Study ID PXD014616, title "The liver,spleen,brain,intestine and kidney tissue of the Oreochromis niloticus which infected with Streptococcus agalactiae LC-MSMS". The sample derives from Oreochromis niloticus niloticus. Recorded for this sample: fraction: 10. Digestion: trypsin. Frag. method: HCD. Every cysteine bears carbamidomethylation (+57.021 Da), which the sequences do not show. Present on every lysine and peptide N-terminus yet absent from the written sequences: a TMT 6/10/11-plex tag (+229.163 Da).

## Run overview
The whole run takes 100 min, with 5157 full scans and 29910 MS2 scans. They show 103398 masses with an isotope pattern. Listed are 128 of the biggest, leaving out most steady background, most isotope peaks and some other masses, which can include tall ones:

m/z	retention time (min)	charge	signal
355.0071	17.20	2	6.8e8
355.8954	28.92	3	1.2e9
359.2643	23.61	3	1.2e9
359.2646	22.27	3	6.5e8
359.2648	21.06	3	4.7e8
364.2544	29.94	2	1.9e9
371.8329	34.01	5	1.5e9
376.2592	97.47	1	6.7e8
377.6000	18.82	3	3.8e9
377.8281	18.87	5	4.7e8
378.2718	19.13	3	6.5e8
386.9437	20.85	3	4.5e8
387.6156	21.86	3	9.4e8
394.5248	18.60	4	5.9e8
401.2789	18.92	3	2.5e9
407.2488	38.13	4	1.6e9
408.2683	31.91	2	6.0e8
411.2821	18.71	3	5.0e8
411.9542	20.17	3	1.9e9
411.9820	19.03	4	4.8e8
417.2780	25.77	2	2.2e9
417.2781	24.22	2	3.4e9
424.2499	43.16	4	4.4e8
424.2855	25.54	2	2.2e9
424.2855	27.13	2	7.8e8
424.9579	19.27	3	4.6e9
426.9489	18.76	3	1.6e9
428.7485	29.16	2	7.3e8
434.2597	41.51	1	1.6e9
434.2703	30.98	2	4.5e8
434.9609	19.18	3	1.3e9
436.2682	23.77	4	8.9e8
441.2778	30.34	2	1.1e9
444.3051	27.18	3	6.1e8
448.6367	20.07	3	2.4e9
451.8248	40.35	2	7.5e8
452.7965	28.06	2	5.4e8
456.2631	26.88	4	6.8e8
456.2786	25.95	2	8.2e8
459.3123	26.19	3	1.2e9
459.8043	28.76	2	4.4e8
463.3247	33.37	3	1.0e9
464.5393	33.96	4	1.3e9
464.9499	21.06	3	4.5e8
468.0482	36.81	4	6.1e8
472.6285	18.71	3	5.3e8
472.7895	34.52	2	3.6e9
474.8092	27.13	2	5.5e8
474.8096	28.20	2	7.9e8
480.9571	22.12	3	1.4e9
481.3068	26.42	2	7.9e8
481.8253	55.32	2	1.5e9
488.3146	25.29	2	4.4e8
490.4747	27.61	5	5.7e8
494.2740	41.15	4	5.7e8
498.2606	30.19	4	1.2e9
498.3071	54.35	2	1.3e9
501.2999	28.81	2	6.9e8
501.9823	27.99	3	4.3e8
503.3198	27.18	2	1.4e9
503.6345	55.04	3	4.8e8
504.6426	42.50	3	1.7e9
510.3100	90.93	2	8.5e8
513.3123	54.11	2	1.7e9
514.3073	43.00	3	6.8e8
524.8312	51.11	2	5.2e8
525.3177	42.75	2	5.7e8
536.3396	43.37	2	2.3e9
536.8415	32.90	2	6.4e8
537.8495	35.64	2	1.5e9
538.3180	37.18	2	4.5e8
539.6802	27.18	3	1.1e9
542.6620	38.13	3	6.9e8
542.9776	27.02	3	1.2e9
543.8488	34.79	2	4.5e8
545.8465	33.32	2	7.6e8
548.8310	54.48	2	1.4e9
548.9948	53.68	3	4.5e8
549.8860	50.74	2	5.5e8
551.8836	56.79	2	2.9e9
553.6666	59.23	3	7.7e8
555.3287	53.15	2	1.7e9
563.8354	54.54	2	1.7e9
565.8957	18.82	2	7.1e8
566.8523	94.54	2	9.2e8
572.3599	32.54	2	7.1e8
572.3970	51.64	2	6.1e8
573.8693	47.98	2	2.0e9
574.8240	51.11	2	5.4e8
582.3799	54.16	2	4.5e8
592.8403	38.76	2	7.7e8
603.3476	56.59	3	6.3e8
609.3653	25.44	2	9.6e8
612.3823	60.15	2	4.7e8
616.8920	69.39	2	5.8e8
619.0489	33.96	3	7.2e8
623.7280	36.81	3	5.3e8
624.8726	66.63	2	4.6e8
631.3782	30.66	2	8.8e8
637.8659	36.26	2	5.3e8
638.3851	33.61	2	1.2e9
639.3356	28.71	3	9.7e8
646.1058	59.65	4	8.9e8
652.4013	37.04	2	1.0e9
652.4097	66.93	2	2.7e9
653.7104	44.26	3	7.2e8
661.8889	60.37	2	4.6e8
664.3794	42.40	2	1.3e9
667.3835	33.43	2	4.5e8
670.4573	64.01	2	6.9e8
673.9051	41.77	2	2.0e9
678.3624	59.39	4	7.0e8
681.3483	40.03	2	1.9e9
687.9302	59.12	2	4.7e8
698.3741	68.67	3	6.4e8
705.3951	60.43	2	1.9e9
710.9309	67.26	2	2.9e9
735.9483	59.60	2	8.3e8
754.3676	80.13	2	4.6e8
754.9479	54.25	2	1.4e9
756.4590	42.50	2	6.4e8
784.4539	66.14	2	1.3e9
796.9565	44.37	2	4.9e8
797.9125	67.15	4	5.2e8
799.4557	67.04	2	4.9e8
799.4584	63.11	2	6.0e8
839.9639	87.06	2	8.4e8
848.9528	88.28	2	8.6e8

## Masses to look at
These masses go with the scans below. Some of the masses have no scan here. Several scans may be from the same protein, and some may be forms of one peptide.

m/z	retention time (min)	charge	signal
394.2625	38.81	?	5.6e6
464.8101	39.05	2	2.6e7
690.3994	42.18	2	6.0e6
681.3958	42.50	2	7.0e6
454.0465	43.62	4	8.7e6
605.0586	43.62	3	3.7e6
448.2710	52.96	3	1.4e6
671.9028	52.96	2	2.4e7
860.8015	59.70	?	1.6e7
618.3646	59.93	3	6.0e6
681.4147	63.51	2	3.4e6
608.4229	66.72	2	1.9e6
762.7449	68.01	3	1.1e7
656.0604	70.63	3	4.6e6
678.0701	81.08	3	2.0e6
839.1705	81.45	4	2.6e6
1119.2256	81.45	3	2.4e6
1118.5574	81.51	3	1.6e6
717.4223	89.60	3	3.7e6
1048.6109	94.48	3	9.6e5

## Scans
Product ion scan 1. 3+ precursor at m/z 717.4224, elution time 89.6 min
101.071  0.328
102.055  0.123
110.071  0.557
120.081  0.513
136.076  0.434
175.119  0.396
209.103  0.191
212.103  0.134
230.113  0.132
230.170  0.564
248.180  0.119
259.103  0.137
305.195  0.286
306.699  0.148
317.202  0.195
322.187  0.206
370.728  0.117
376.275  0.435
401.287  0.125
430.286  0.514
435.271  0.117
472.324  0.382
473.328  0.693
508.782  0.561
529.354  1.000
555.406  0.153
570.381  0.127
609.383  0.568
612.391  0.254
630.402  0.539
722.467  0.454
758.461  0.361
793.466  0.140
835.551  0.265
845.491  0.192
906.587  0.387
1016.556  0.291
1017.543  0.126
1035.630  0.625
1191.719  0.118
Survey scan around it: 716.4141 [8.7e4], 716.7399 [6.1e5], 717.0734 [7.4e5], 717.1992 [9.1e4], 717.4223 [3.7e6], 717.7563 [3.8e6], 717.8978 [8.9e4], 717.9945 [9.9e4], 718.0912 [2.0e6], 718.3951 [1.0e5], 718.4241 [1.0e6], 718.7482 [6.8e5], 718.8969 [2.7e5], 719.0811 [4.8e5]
ID: SLVTQSNGVEALIHAILR (prob. 99%)
Protein: Junction plakoglobin a (JUP, I3KRC8)
Peaks accounted for:
b3 529.35
y9 1035.63
y5 609.38
cleaved tag 230.17
imm(H) 110.07
b4 630.40
b2 430.29
y6 722.47
y1 175.12
y8 906.59
y4 472.32
b5 758.46
imm(Q) 101.07
b8 1016.56
y5²⁺ 305.20
y7 835.55
b4-H2O 612.39
internal IHA 322.19
b1 317.20
b6 845.49
internal HA 209.10
internal SNG 259.10
internal TQ-H2O 212.10
internal TQ 230.11
y3 401.29
imm(E) 102.06
y11 1191.72
internal ALIH 435.27

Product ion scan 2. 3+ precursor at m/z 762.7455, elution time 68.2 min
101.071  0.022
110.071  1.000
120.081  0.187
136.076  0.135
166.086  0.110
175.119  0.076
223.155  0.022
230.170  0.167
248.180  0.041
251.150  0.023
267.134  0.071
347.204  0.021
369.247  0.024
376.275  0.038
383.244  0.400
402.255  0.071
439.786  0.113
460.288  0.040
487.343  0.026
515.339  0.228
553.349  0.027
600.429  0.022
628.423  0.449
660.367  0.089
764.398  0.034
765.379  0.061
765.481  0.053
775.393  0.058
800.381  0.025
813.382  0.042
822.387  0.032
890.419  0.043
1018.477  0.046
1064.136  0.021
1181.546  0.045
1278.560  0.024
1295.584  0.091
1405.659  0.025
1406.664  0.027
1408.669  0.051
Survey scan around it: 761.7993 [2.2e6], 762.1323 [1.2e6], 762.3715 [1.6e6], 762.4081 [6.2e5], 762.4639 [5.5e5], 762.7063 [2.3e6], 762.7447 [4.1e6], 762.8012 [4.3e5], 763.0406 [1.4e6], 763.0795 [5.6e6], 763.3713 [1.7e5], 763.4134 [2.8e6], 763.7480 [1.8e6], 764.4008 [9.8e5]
ID: TAIIHLINYQDDAELATR (prob. 99%)
Protein: Junction plakoglobin a (JUP, I3KRC8)
Peaks accounted for:
imm(H) 110.07
b4 628.42
b5²⁺ 383.24
b3 515.34
cleaved tag 230.17
imm(Y) 136.08
b6²⁺ 439.79
y11 1295.58
y6 660.37
y1 175.12
b2 402.26
y7 775.39
b5 765.48
y12 1408.67
y9 1018.48
y10 1181.55
y8 890.42
y4 460.29
b8²⁺ 553.35
a3 487.34
y11-NH3 1278.56
internal IH 251.15
internal IH-CO 223.16
a4 600.43
imm(Q) 101.07
y3 347.20

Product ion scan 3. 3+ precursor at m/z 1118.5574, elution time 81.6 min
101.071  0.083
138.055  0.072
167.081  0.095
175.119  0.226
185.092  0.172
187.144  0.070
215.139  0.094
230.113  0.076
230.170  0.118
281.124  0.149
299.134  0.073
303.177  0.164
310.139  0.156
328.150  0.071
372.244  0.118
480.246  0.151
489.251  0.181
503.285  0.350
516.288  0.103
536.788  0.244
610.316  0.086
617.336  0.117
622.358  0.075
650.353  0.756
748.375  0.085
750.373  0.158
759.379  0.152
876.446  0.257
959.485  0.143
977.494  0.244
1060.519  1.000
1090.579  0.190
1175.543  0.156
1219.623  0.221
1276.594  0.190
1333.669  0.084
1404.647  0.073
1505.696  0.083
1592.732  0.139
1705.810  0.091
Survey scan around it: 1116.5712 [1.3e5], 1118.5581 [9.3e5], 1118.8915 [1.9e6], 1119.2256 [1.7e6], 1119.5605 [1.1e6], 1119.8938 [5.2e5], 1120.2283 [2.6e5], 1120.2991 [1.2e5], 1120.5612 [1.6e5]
ID: AAMFPETLEGGTTILSTQTDPSQMTNVQR (prob. 99%)
Protein: Junction plakoglobin a (JUP, I3KRC8)
Peaks accounted for:
y9 1060.52
b4 650.35
b3 503.29
b6 876.45
b7 977.49
y1 175.12
b9 1219.62
b8 1090.58
y11 1276.59
internal PS 185.09
y2 303.18
internal PET-H2O 310.14
y10 1175.54
b7-H2O 959.49
y14 1592.73
b2 372.24
cleaved tag 230.17
y5 617.34
y4 516.29
internal PS-H2O 167.08
internal TL 215.14
y15 1705.81
y6 748.38
b11 1333.67
y13 1505.70
imm(Q) 101.07
internal TQ 230.11
a4 622.36
y12 1404.65
internal PET 328.15
internal TL-CO 187.14

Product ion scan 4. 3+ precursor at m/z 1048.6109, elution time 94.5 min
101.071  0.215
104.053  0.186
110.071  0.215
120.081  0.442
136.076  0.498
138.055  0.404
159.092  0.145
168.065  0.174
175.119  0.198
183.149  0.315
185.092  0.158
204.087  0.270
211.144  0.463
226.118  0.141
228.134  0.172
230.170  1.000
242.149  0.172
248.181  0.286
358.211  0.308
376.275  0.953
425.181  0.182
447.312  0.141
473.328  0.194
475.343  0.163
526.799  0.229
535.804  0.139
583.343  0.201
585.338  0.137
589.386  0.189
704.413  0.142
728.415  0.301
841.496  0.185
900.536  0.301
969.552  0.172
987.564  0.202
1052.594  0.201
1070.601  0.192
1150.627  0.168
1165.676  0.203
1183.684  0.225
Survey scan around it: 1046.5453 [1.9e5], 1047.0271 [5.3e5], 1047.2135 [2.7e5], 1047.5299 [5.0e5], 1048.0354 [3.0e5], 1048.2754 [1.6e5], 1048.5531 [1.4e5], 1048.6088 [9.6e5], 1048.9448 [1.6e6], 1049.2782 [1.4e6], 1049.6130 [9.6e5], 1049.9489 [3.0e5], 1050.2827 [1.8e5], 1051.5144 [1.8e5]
ID: AEIANLQTIPLFVQLLYSPVDNVK (prob. 99%)
Protein: Junction plakoglobin a (JUP, I3KRC8)
Peaks accounted for:
cleaved tag 230.17
y1 376.28
imm(Y) 136.08
internal IP 211.14
imm(F) 120.08
internal IP-CO 183.15
internal PLF 358.21
y6 900.54
b5 728.42
b9 1183.68
imm(Q) 101.07
b9-H2O 1165.68
y7 987.56
b8-H2O 1052.59
b8 1070.60
y3 589.39
b6 841.50
internal NL 228.13
internal LQ 242.15
b7 969.55
y8 1150.63
y2 475.34
internal SP 185.09
y4 704.41
internal PLFVQ 585.34

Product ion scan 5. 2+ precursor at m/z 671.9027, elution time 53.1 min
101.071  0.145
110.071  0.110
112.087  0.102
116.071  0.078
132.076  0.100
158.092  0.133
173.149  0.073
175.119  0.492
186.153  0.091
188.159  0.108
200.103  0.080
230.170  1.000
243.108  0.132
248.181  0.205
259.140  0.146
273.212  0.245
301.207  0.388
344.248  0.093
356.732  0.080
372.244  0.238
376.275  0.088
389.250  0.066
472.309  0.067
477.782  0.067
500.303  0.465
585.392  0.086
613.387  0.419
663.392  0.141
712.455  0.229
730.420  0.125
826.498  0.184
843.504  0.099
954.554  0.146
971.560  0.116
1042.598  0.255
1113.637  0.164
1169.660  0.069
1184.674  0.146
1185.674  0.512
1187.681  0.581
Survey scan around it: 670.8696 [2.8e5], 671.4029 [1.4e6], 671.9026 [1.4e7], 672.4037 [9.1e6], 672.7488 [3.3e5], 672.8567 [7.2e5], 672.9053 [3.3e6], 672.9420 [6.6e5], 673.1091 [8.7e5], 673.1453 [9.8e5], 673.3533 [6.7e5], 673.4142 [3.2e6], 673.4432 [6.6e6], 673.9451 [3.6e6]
ID: AAQIVNQLTR (prob. 99%)
Protein: Junction plakoglobin a (JUP, I3KRC8)
Peaks accounted for:
cleaved tag 230.17
y1 175.12
b3 500.30
b4 613.39
b1 301.21
y9 1042.60
a1 273.21
b2 372.24
b5 712.46
b6 826.50
y2-NH3 259.14
b7 954.55
imm(Q) 101.07
parent-NH3²⁺ 663.39
y1-NH3 158.09
internal NQ 243.11
y6 730.42
y8 971.56
imm(R-NH3) 112.09
y7 843.50
a2 344.25
a4 585.39
internal AQ 200.10
a3 472.31
y3 389.25

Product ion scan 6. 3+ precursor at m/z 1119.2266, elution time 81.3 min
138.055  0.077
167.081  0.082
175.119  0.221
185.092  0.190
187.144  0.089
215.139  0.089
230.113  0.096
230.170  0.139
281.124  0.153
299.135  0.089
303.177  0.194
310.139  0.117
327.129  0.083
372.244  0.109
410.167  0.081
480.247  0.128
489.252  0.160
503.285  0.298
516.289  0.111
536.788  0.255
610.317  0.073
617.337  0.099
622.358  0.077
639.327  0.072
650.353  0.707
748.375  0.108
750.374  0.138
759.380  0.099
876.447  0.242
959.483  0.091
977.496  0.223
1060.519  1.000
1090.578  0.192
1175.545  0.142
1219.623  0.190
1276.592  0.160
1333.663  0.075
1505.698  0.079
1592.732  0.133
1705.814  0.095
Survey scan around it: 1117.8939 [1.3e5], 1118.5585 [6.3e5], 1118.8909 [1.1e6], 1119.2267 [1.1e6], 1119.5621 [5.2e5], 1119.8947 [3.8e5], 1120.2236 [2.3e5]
ID: AAMFPETLEGGTTILSTQTDPSQMTNVQR as its M+2 isotope (prob. 99%)
Protein: Junction plakoglobin a (JUP, I3KRC8)
Peaks accounted for:
y9 1060.52
b4 650.35
b3 503.29
b6 876.45
b7 977.50
y1 175.12
y2 303.18
b8 1090.58
b9 1219.62
internal PS 185.09
y11 1276.59
y10 1175.55
cleaved tag 230.17
y14 1592.73
y4 516.29
b2 372.24
y6 748.38
y5 617.34
internal TQ 230.11
y15 1705.81
b7-H2O 959.48
internal TL 215.14
internal TL-CO 187.14
internal PS-H2O 167.08
y13 1505.70
a4 622.36
b11 1333.66

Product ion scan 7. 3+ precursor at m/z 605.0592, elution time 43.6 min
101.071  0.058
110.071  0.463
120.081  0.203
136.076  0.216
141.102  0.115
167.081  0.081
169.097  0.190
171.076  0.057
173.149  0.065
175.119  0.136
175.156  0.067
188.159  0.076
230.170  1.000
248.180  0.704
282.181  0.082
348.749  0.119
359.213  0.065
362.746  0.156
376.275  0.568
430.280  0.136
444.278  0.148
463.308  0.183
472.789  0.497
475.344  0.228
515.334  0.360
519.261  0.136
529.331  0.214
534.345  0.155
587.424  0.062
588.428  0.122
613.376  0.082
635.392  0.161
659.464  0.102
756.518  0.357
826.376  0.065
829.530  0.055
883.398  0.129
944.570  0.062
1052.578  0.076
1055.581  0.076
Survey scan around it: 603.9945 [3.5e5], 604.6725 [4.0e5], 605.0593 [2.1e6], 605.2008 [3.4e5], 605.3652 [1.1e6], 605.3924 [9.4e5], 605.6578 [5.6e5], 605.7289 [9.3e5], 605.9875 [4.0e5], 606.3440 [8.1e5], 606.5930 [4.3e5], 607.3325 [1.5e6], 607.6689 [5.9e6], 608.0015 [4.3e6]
ID: KHYGIPAIVK (prob. 99%)
Protein: Junction plakoglobin a (JUP, I3KRC8)
Peaks accounted for:
cleaved tag 230.17
y1 376.28
b4²⁺ 472.79
imm(H) 110.07
y5 756.52
y2 475.34
imm(Y) 136.08
b5²⁺ 529.33
internal PA 169.10
b2²⁺ 362.75
b3²⁺ 444.28
y3 588.43
internal PA-CO 141.10
y4 659.46
internal IPA 282.18
b7²⁺ 613.38
b1 587.42
b4 944.57

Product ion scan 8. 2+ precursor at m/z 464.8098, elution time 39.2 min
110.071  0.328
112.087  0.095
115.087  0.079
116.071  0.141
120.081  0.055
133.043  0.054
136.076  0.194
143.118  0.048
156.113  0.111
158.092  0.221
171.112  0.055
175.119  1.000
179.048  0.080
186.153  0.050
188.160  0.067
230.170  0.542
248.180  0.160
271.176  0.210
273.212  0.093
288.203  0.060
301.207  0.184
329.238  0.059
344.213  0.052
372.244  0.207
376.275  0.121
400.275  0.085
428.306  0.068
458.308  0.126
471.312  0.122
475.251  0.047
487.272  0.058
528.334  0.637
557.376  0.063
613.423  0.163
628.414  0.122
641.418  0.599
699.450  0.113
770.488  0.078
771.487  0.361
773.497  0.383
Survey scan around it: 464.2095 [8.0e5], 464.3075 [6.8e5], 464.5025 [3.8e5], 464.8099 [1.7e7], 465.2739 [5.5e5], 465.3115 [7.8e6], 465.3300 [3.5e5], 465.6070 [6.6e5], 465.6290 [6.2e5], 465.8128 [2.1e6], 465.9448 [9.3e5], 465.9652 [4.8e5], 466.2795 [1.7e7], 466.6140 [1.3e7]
ID: AAVGLIR (prob. 85%) / anything else (prob. 15%)
Protein: Junction plakoglobin a (JUP, I3KRC8)
Peaks accounted for:
y1 175.12
b4 528.33
b5 641.42
cleaved tag 230.17
y1-NH3 158.09
y2-NH3 271.18
b2 372.24
b1 301.21
a5 613.42
y4 458.31
b3 471.31
y6 628.41
imm(R-NH3) 112.09
a1 273.21
y5 557.38
y2 288.20
internal AV 171.11
internal AV-CO 143.12

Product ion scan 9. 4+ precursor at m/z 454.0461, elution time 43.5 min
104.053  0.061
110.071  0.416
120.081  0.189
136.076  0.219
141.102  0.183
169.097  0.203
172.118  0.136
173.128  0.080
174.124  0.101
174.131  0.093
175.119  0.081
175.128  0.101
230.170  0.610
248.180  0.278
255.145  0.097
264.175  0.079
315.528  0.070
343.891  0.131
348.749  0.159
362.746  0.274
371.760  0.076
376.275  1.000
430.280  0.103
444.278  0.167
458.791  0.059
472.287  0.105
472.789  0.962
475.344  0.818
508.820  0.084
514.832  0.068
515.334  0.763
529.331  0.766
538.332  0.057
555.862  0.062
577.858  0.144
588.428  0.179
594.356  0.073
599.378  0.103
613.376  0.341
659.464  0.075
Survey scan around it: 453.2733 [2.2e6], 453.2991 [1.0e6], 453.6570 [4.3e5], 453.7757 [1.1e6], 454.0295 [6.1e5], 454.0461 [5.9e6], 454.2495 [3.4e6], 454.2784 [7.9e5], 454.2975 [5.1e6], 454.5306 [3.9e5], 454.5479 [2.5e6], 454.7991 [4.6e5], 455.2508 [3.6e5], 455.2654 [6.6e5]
Same neutral mass as scan 7, at another charge and at about the same time. Shared peaks include that scan's b3²⁺, b4²⁺, b5²⁺, b7²⁺, y1, y2, y3 and y4.
ID: KHYGIPAIVK (prob. 99%)
Protein: Junction plakoglobin a (JUP, I3KRC8)
Peaks accounted for:
y1 376.28
b4²⁺ 472.79
y2 475.34
b5²⁺ 529.33
cleaved tag 230.17
imm(H) 110.07
b7²⁺ 613.38
b2²⁺ 362.75
imm(Y) 136.08
internal PA 169.10
internal PA-CO 141.10
y3 588.43
b3²⁺ 444.28
b6²⁺ 577.86
y4 659.46
b4³⁺ 315.53

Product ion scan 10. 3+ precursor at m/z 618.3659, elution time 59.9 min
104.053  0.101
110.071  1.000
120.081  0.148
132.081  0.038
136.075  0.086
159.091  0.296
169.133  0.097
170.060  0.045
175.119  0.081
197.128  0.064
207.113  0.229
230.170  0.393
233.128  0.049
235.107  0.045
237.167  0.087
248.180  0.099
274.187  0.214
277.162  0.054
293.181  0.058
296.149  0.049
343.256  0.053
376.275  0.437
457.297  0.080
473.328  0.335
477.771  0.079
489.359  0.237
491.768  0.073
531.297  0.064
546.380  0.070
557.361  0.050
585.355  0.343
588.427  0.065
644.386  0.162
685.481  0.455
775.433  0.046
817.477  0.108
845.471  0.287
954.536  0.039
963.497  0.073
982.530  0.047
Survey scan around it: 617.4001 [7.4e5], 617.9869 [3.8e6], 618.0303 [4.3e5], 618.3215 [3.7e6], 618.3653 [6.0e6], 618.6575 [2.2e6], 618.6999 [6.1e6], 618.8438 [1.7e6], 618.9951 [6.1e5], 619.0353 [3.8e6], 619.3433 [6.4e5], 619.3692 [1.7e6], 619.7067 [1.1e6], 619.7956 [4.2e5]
ID: LNQPYHWPVIK (prob. 99%)
Protein: Junction plakoglobin a (JUP, I3KRC8)
Peaks accounted for:
imm(H) 110.07
y4 685.48
y1 376.28
cleaved tag 230.17
b3 585.36
imm(W) 159.09
b5 845.47
y2 489.36
a5 817.48
internal PV-CO 169.13
imm(Y) 136.08
b2 457.30
b6²⁺ 491.77
y3 588.43
internal PV 197.13
b1 343.26
a3 557.36
b6 982.53
a6 954.54

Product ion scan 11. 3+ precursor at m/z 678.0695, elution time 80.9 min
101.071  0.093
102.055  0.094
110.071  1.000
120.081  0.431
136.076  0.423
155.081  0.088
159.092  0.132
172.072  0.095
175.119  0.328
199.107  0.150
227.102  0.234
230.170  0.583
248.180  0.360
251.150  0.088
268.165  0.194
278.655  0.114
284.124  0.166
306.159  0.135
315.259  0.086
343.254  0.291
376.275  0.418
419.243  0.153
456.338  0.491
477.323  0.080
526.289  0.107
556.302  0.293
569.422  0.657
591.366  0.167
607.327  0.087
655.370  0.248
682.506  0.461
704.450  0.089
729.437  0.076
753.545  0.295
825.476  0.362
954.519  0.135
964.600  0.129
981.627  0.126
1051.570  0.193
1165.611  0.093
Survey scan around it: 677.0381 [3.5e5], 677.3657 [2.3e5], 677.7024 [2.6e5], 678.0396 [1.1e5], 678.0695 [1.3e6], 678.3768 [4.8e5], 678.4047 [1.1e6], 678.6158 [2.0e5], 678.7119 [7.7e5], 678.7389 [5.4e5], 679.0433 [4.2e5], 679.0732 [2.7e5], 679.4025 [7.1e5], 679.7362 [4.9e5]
ID: LIILANGGPEGLVHIMR (prob. 99%)
Protein: Junction plakoglobin a (JUP, I3KRC8)
Peaks accounted for:
imm(H) 110.07
b3 569.42
cleaved tag 230.17
b2 456.34
b4 682.51
y7 825.48
y1 175.12
b5 753.55
y4 556.30
b1 343.25
y5 655.37
internal PE 227.10
y9 1051.57
internal GPE 284.12
y3 419.24
internal PE-CO 199.11
y2 306.16
y8 954.52
b8-NH3 964.60
b8 981.63
y4²⁺ 278.66
y9²⁺ 526.29
internal NG 172.07
imm(E) 102.06
y11 1165.61
internal HI 251.15
internal GP 155.08
a1 315.26

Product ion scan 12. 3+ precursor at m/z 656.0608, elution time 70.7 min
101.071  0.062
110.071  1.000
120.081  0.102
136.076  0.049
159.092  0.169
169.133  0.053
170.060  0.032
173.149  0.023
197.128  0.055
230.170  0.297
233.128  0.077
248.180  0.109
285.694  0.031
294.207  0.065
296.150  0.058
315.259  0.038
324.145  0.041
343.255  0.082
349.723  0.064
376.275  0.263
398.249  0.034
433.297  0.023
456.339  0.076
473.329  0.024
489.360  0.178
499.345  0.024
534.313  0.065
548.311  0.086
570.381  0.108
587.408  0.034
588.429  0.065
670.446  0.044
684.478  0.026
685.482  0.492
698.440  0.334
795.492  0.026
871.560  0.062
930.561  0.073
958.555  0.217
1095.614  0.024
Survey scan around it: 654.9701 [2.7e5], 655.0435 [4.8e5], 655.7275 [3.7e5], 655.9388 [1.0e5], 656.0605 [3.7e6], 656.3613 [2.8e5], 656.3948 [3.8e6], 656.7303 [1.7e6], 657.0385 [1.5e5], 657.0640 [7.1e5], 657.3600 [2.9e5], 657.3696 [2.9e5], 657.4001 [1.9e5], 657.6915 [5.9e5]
Compared with scan 10, the neutral mass is about 113.08 Da heavier. The peaks in common include that scan's b1, y1, y2, y3 and y4. Shifted by that mass, divided by the ion's charge: scan 10's b2 to 570.38 (b3 here), b3 to 698.44 (b4 here), b5 to 958.56 (b6 here), b6 to 1095.61 (b7 here), b6²⁺ to 548.31 (b7²⁺ here).
ID: LLNQPYHWPVIK (prob. 99%)
Protein: Junction plakoglobin a (JUP, I3KRC8)
Peaks accounted for:
imm(H) 110.07
y4 685.48
b4 698.44
cleaved tag 230.17
y1 376.28
b6 958.56
y2 489.36
imm(W) 159.09
b3 570.38
b7²⁺ 548.31
b1 343.26
b2 456.34
a6 930.56
y3 588.43
y5 871.56
imm(Q) 101.07
internal HW-CO 296.15
internal PV 197.13
internal PV-CO 169.13
imm(Y) 136.08
a4 670.45
internal HW 324.15
a1 315.26
b5 795.49
b7 1095.61

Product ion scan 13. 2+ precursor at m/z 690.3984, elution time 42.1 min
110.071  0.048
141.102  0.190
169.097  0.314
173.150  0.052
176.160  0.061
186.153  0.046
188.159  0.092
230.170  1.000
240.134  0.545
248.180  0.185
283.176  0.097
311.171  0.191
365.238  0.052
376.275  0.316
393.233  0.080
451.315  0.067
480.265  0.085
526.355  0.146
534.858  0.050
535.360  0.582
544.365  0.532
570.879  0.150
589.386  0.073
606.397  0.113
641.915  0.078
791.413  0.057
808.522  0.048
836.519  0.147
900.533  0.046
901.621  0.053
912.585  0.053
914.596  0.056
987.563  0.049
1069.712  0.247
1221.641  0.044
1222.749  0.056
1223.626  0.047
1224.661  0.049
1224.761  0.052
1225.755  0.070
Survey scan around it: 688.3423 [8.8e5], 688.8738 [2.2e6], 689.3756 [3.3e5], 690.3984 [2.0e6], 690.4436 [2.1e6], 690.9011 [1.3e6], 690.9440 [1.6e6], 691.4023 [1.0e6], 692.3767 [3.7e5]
Relative to scan 4, the neutral mass is about 1764.03 Da lighter. The peaks in common include scan 4's y1, y3, y6 and y7.
ID: YSPVDNVK (prob. 55%) / anything else (prob. 45%)
Protein: Junction plakoglobin a (JUP, I3KRC8), if the peptide is right
Peaks accounted for:
cleaved tag 230.17
y1 376.28
b2 480.27
b1 393.23
y3 589.39
b5 791.41
a1 365.24
y7 987.56
y6 900.53

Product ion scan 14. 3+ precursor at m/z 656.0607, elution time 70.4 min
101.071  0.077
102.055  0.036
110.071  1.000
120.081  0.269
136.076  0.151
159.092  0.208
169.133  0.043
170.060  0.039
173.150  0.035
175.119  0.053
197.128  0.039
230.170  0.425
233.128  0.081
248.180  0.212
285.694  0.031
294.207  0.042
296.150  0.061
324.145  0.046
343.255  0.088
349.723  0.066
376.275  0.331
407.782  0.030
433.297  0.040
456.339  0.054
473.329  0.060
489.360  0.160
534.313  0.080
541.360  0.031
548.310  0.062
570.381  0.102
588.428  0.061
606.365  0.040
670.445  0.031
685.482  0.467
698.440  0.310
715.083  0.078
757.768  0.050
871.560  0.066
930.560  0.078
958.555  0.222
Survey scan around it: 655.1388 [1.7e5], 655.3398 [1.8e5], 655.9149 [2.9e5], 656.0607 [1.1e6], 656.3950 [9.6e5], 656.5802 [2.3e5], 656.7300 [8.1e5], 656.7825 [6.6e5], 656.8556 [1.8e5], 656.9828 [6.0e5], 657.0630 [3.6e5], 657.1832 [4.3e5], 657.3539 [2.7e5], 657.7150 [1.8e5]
The same precursor as scan 12 and at about the same time. Recurring here: scan 12's b4, b6, b7²⁺, y1, y2, y3, y4 and y5.
ID: LLNQPYHWPVIK (prob. 99%)
Protein: Junction plakoglobin a (JUP, I3KRC8)
Peaks accounted for:
imm(H) 110.07
y4 685.48
cleaved tag 230.17
y1 376.28
b4 698.44
b6 958.56
imm(W) 159.09
y2 489.36
imm(Y) 136.08
b3 570.38
b1 343.26
a6 930.56
imm(Q) 101.07
y5 871.56
b7²⁺ 548.31
y3 588.43
internal HW-CO 296.15
b2 456.34
internal HW 324.15
internal PV-CO 169.13
internal PV 197.13
a4 670.45

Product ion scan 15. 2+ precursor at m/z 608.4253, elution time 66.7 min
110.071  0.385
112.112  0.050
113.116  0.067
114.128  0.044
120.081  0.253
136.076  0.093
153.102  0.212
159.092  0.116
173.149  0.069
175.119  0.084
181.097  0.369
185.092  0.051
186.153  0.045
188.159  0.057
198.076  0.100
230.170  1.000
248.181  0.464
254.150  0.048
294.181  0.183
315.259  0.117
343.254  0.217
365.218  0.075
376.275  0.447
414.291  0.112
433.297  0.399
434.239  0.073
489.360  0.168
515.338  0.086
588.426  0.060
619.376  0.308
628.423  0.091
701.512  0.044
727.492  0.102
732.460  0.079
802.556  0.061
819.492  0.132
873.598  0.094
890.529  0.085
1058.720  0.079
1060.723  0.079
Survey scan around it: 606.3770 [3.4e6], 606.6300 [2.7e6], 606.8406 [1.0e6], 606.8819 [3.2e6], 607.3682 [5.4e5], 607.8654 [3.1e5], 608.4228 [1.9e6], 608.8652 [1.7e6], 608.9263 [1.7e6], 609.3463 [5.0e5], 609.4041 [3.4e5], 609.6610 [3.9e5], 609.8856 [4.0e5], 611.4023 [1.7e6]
ID: LATLVLK (prob. 95%)
Protein: RNA polymerase-associated protein CTR9 homolog (CTR9, A0A669DU63)
Peaks accounted for:
cleaved tag 230.17
y1 376.28
b1 343.25
y2 489.36
a1 315.26
b2 414.29
b5 727.49
y6 873.60
b4 628.42
b3 515.34
y5 802.56
y3 588.43
y4 701.51

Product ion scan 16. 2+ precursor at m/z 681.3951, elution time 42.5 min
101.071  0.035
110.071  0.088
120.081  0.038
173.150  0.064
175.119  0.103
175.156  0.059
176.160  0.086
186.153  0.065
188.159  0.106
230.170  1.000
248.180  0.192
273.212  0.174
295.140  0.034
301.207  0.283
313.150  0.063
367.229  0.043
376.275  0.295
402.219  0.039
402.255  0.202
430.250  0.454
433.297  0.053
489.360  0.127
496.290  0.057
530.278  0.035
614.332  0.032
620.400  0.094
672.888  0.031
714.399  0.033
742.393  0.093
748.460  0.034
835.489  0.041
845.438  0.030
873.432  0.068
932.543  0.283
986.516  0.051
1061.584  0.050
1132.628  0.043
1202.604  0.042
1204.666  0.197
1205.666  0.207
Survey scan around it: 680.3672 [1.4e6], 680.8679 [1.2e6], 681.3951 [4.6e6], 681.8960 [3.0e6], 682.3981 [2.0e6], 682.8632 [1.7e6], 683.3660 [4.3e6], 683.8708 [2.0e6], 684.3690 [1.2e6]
ID: AEPSQMLK (prob. 99%)
Protein: Junction plakoglobin a (JUP, I3KRC8)
Peaks accounted for:
cleaved tag 230.17
b2 430.25
y1 376.28
b1 301.21
y6 932.54
a2 402.26
a1 273.21
y2 489.36
y3 620.40
b5 742.39
b6 873.43
internal PSQ 313.15
b7 986.52
y7 1061.58
y5 835.49
imm(Q) 101.07
internal PSQ-H2O 295.14
y4 748.46
a5 714.40
b4 614.33
parent-NH3²⁺ 672.89
a6 845.44

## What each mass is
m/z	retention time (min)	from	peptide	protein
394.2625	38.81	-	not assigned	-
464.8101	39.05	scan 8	AAVGLIR	JUP
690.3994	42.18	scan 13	YSPVDNVK (uncertain)	JUP, if the peptide is right
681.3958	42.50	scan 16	AEPSQMLK	JUP
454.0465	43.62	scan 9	KHYGIPAIVK	JUP
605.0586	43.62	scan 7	KHYGIPAIVK	JUP
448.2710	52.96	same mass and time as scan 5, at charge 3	AAQIVNQLTR	JUP
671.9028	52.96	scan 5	AAQIVNQLTR	JUP
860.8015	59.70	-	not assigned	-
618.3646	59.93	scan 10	LNQPYHWPVIK	JUP
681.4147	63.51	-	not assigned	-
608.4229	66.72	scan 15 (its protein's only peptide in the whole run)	LATLVLK	CTR9 (rests on one peptide)
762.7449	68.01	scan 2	TAIIHLINYQDDAELATR	JUP
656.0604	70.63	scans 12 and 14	LLNQPYHWPVIK	JUP
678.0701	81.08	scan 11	LIILANGGPEGLVHIMR	JUP
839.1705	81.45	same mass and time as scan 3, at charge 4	AAMFPETLEGGTTILSTQTDPSQMTNVQR	JUP
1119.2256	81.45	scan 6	AAMFPETLEGGTTILSTQTDPSQMTNVQR as its M+2 isotope	JUP
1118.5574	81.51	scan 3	AAMFPETLEGGTTILSTQTDPSQMTNVQR	JUP
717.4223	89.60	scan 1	SLVTQSNGVEALIHAILR	JUP
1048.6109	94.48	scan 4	AEIANLQTIPLFVQLLYSPVDNVK	JUP

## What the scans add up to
- Scans 1, 2, 3, 4, 5, 6, 7, 8, 9, 10, 11, 12, 14 and 16: 11 peptides of Junction plakoglobin a (JUP, I3KRC8). These scans cover residues 76-104, 106-131, 151-160, 293-309, 416-433, 467-495 and 566-589 of its 728 residues. Scan 13 may belong here too.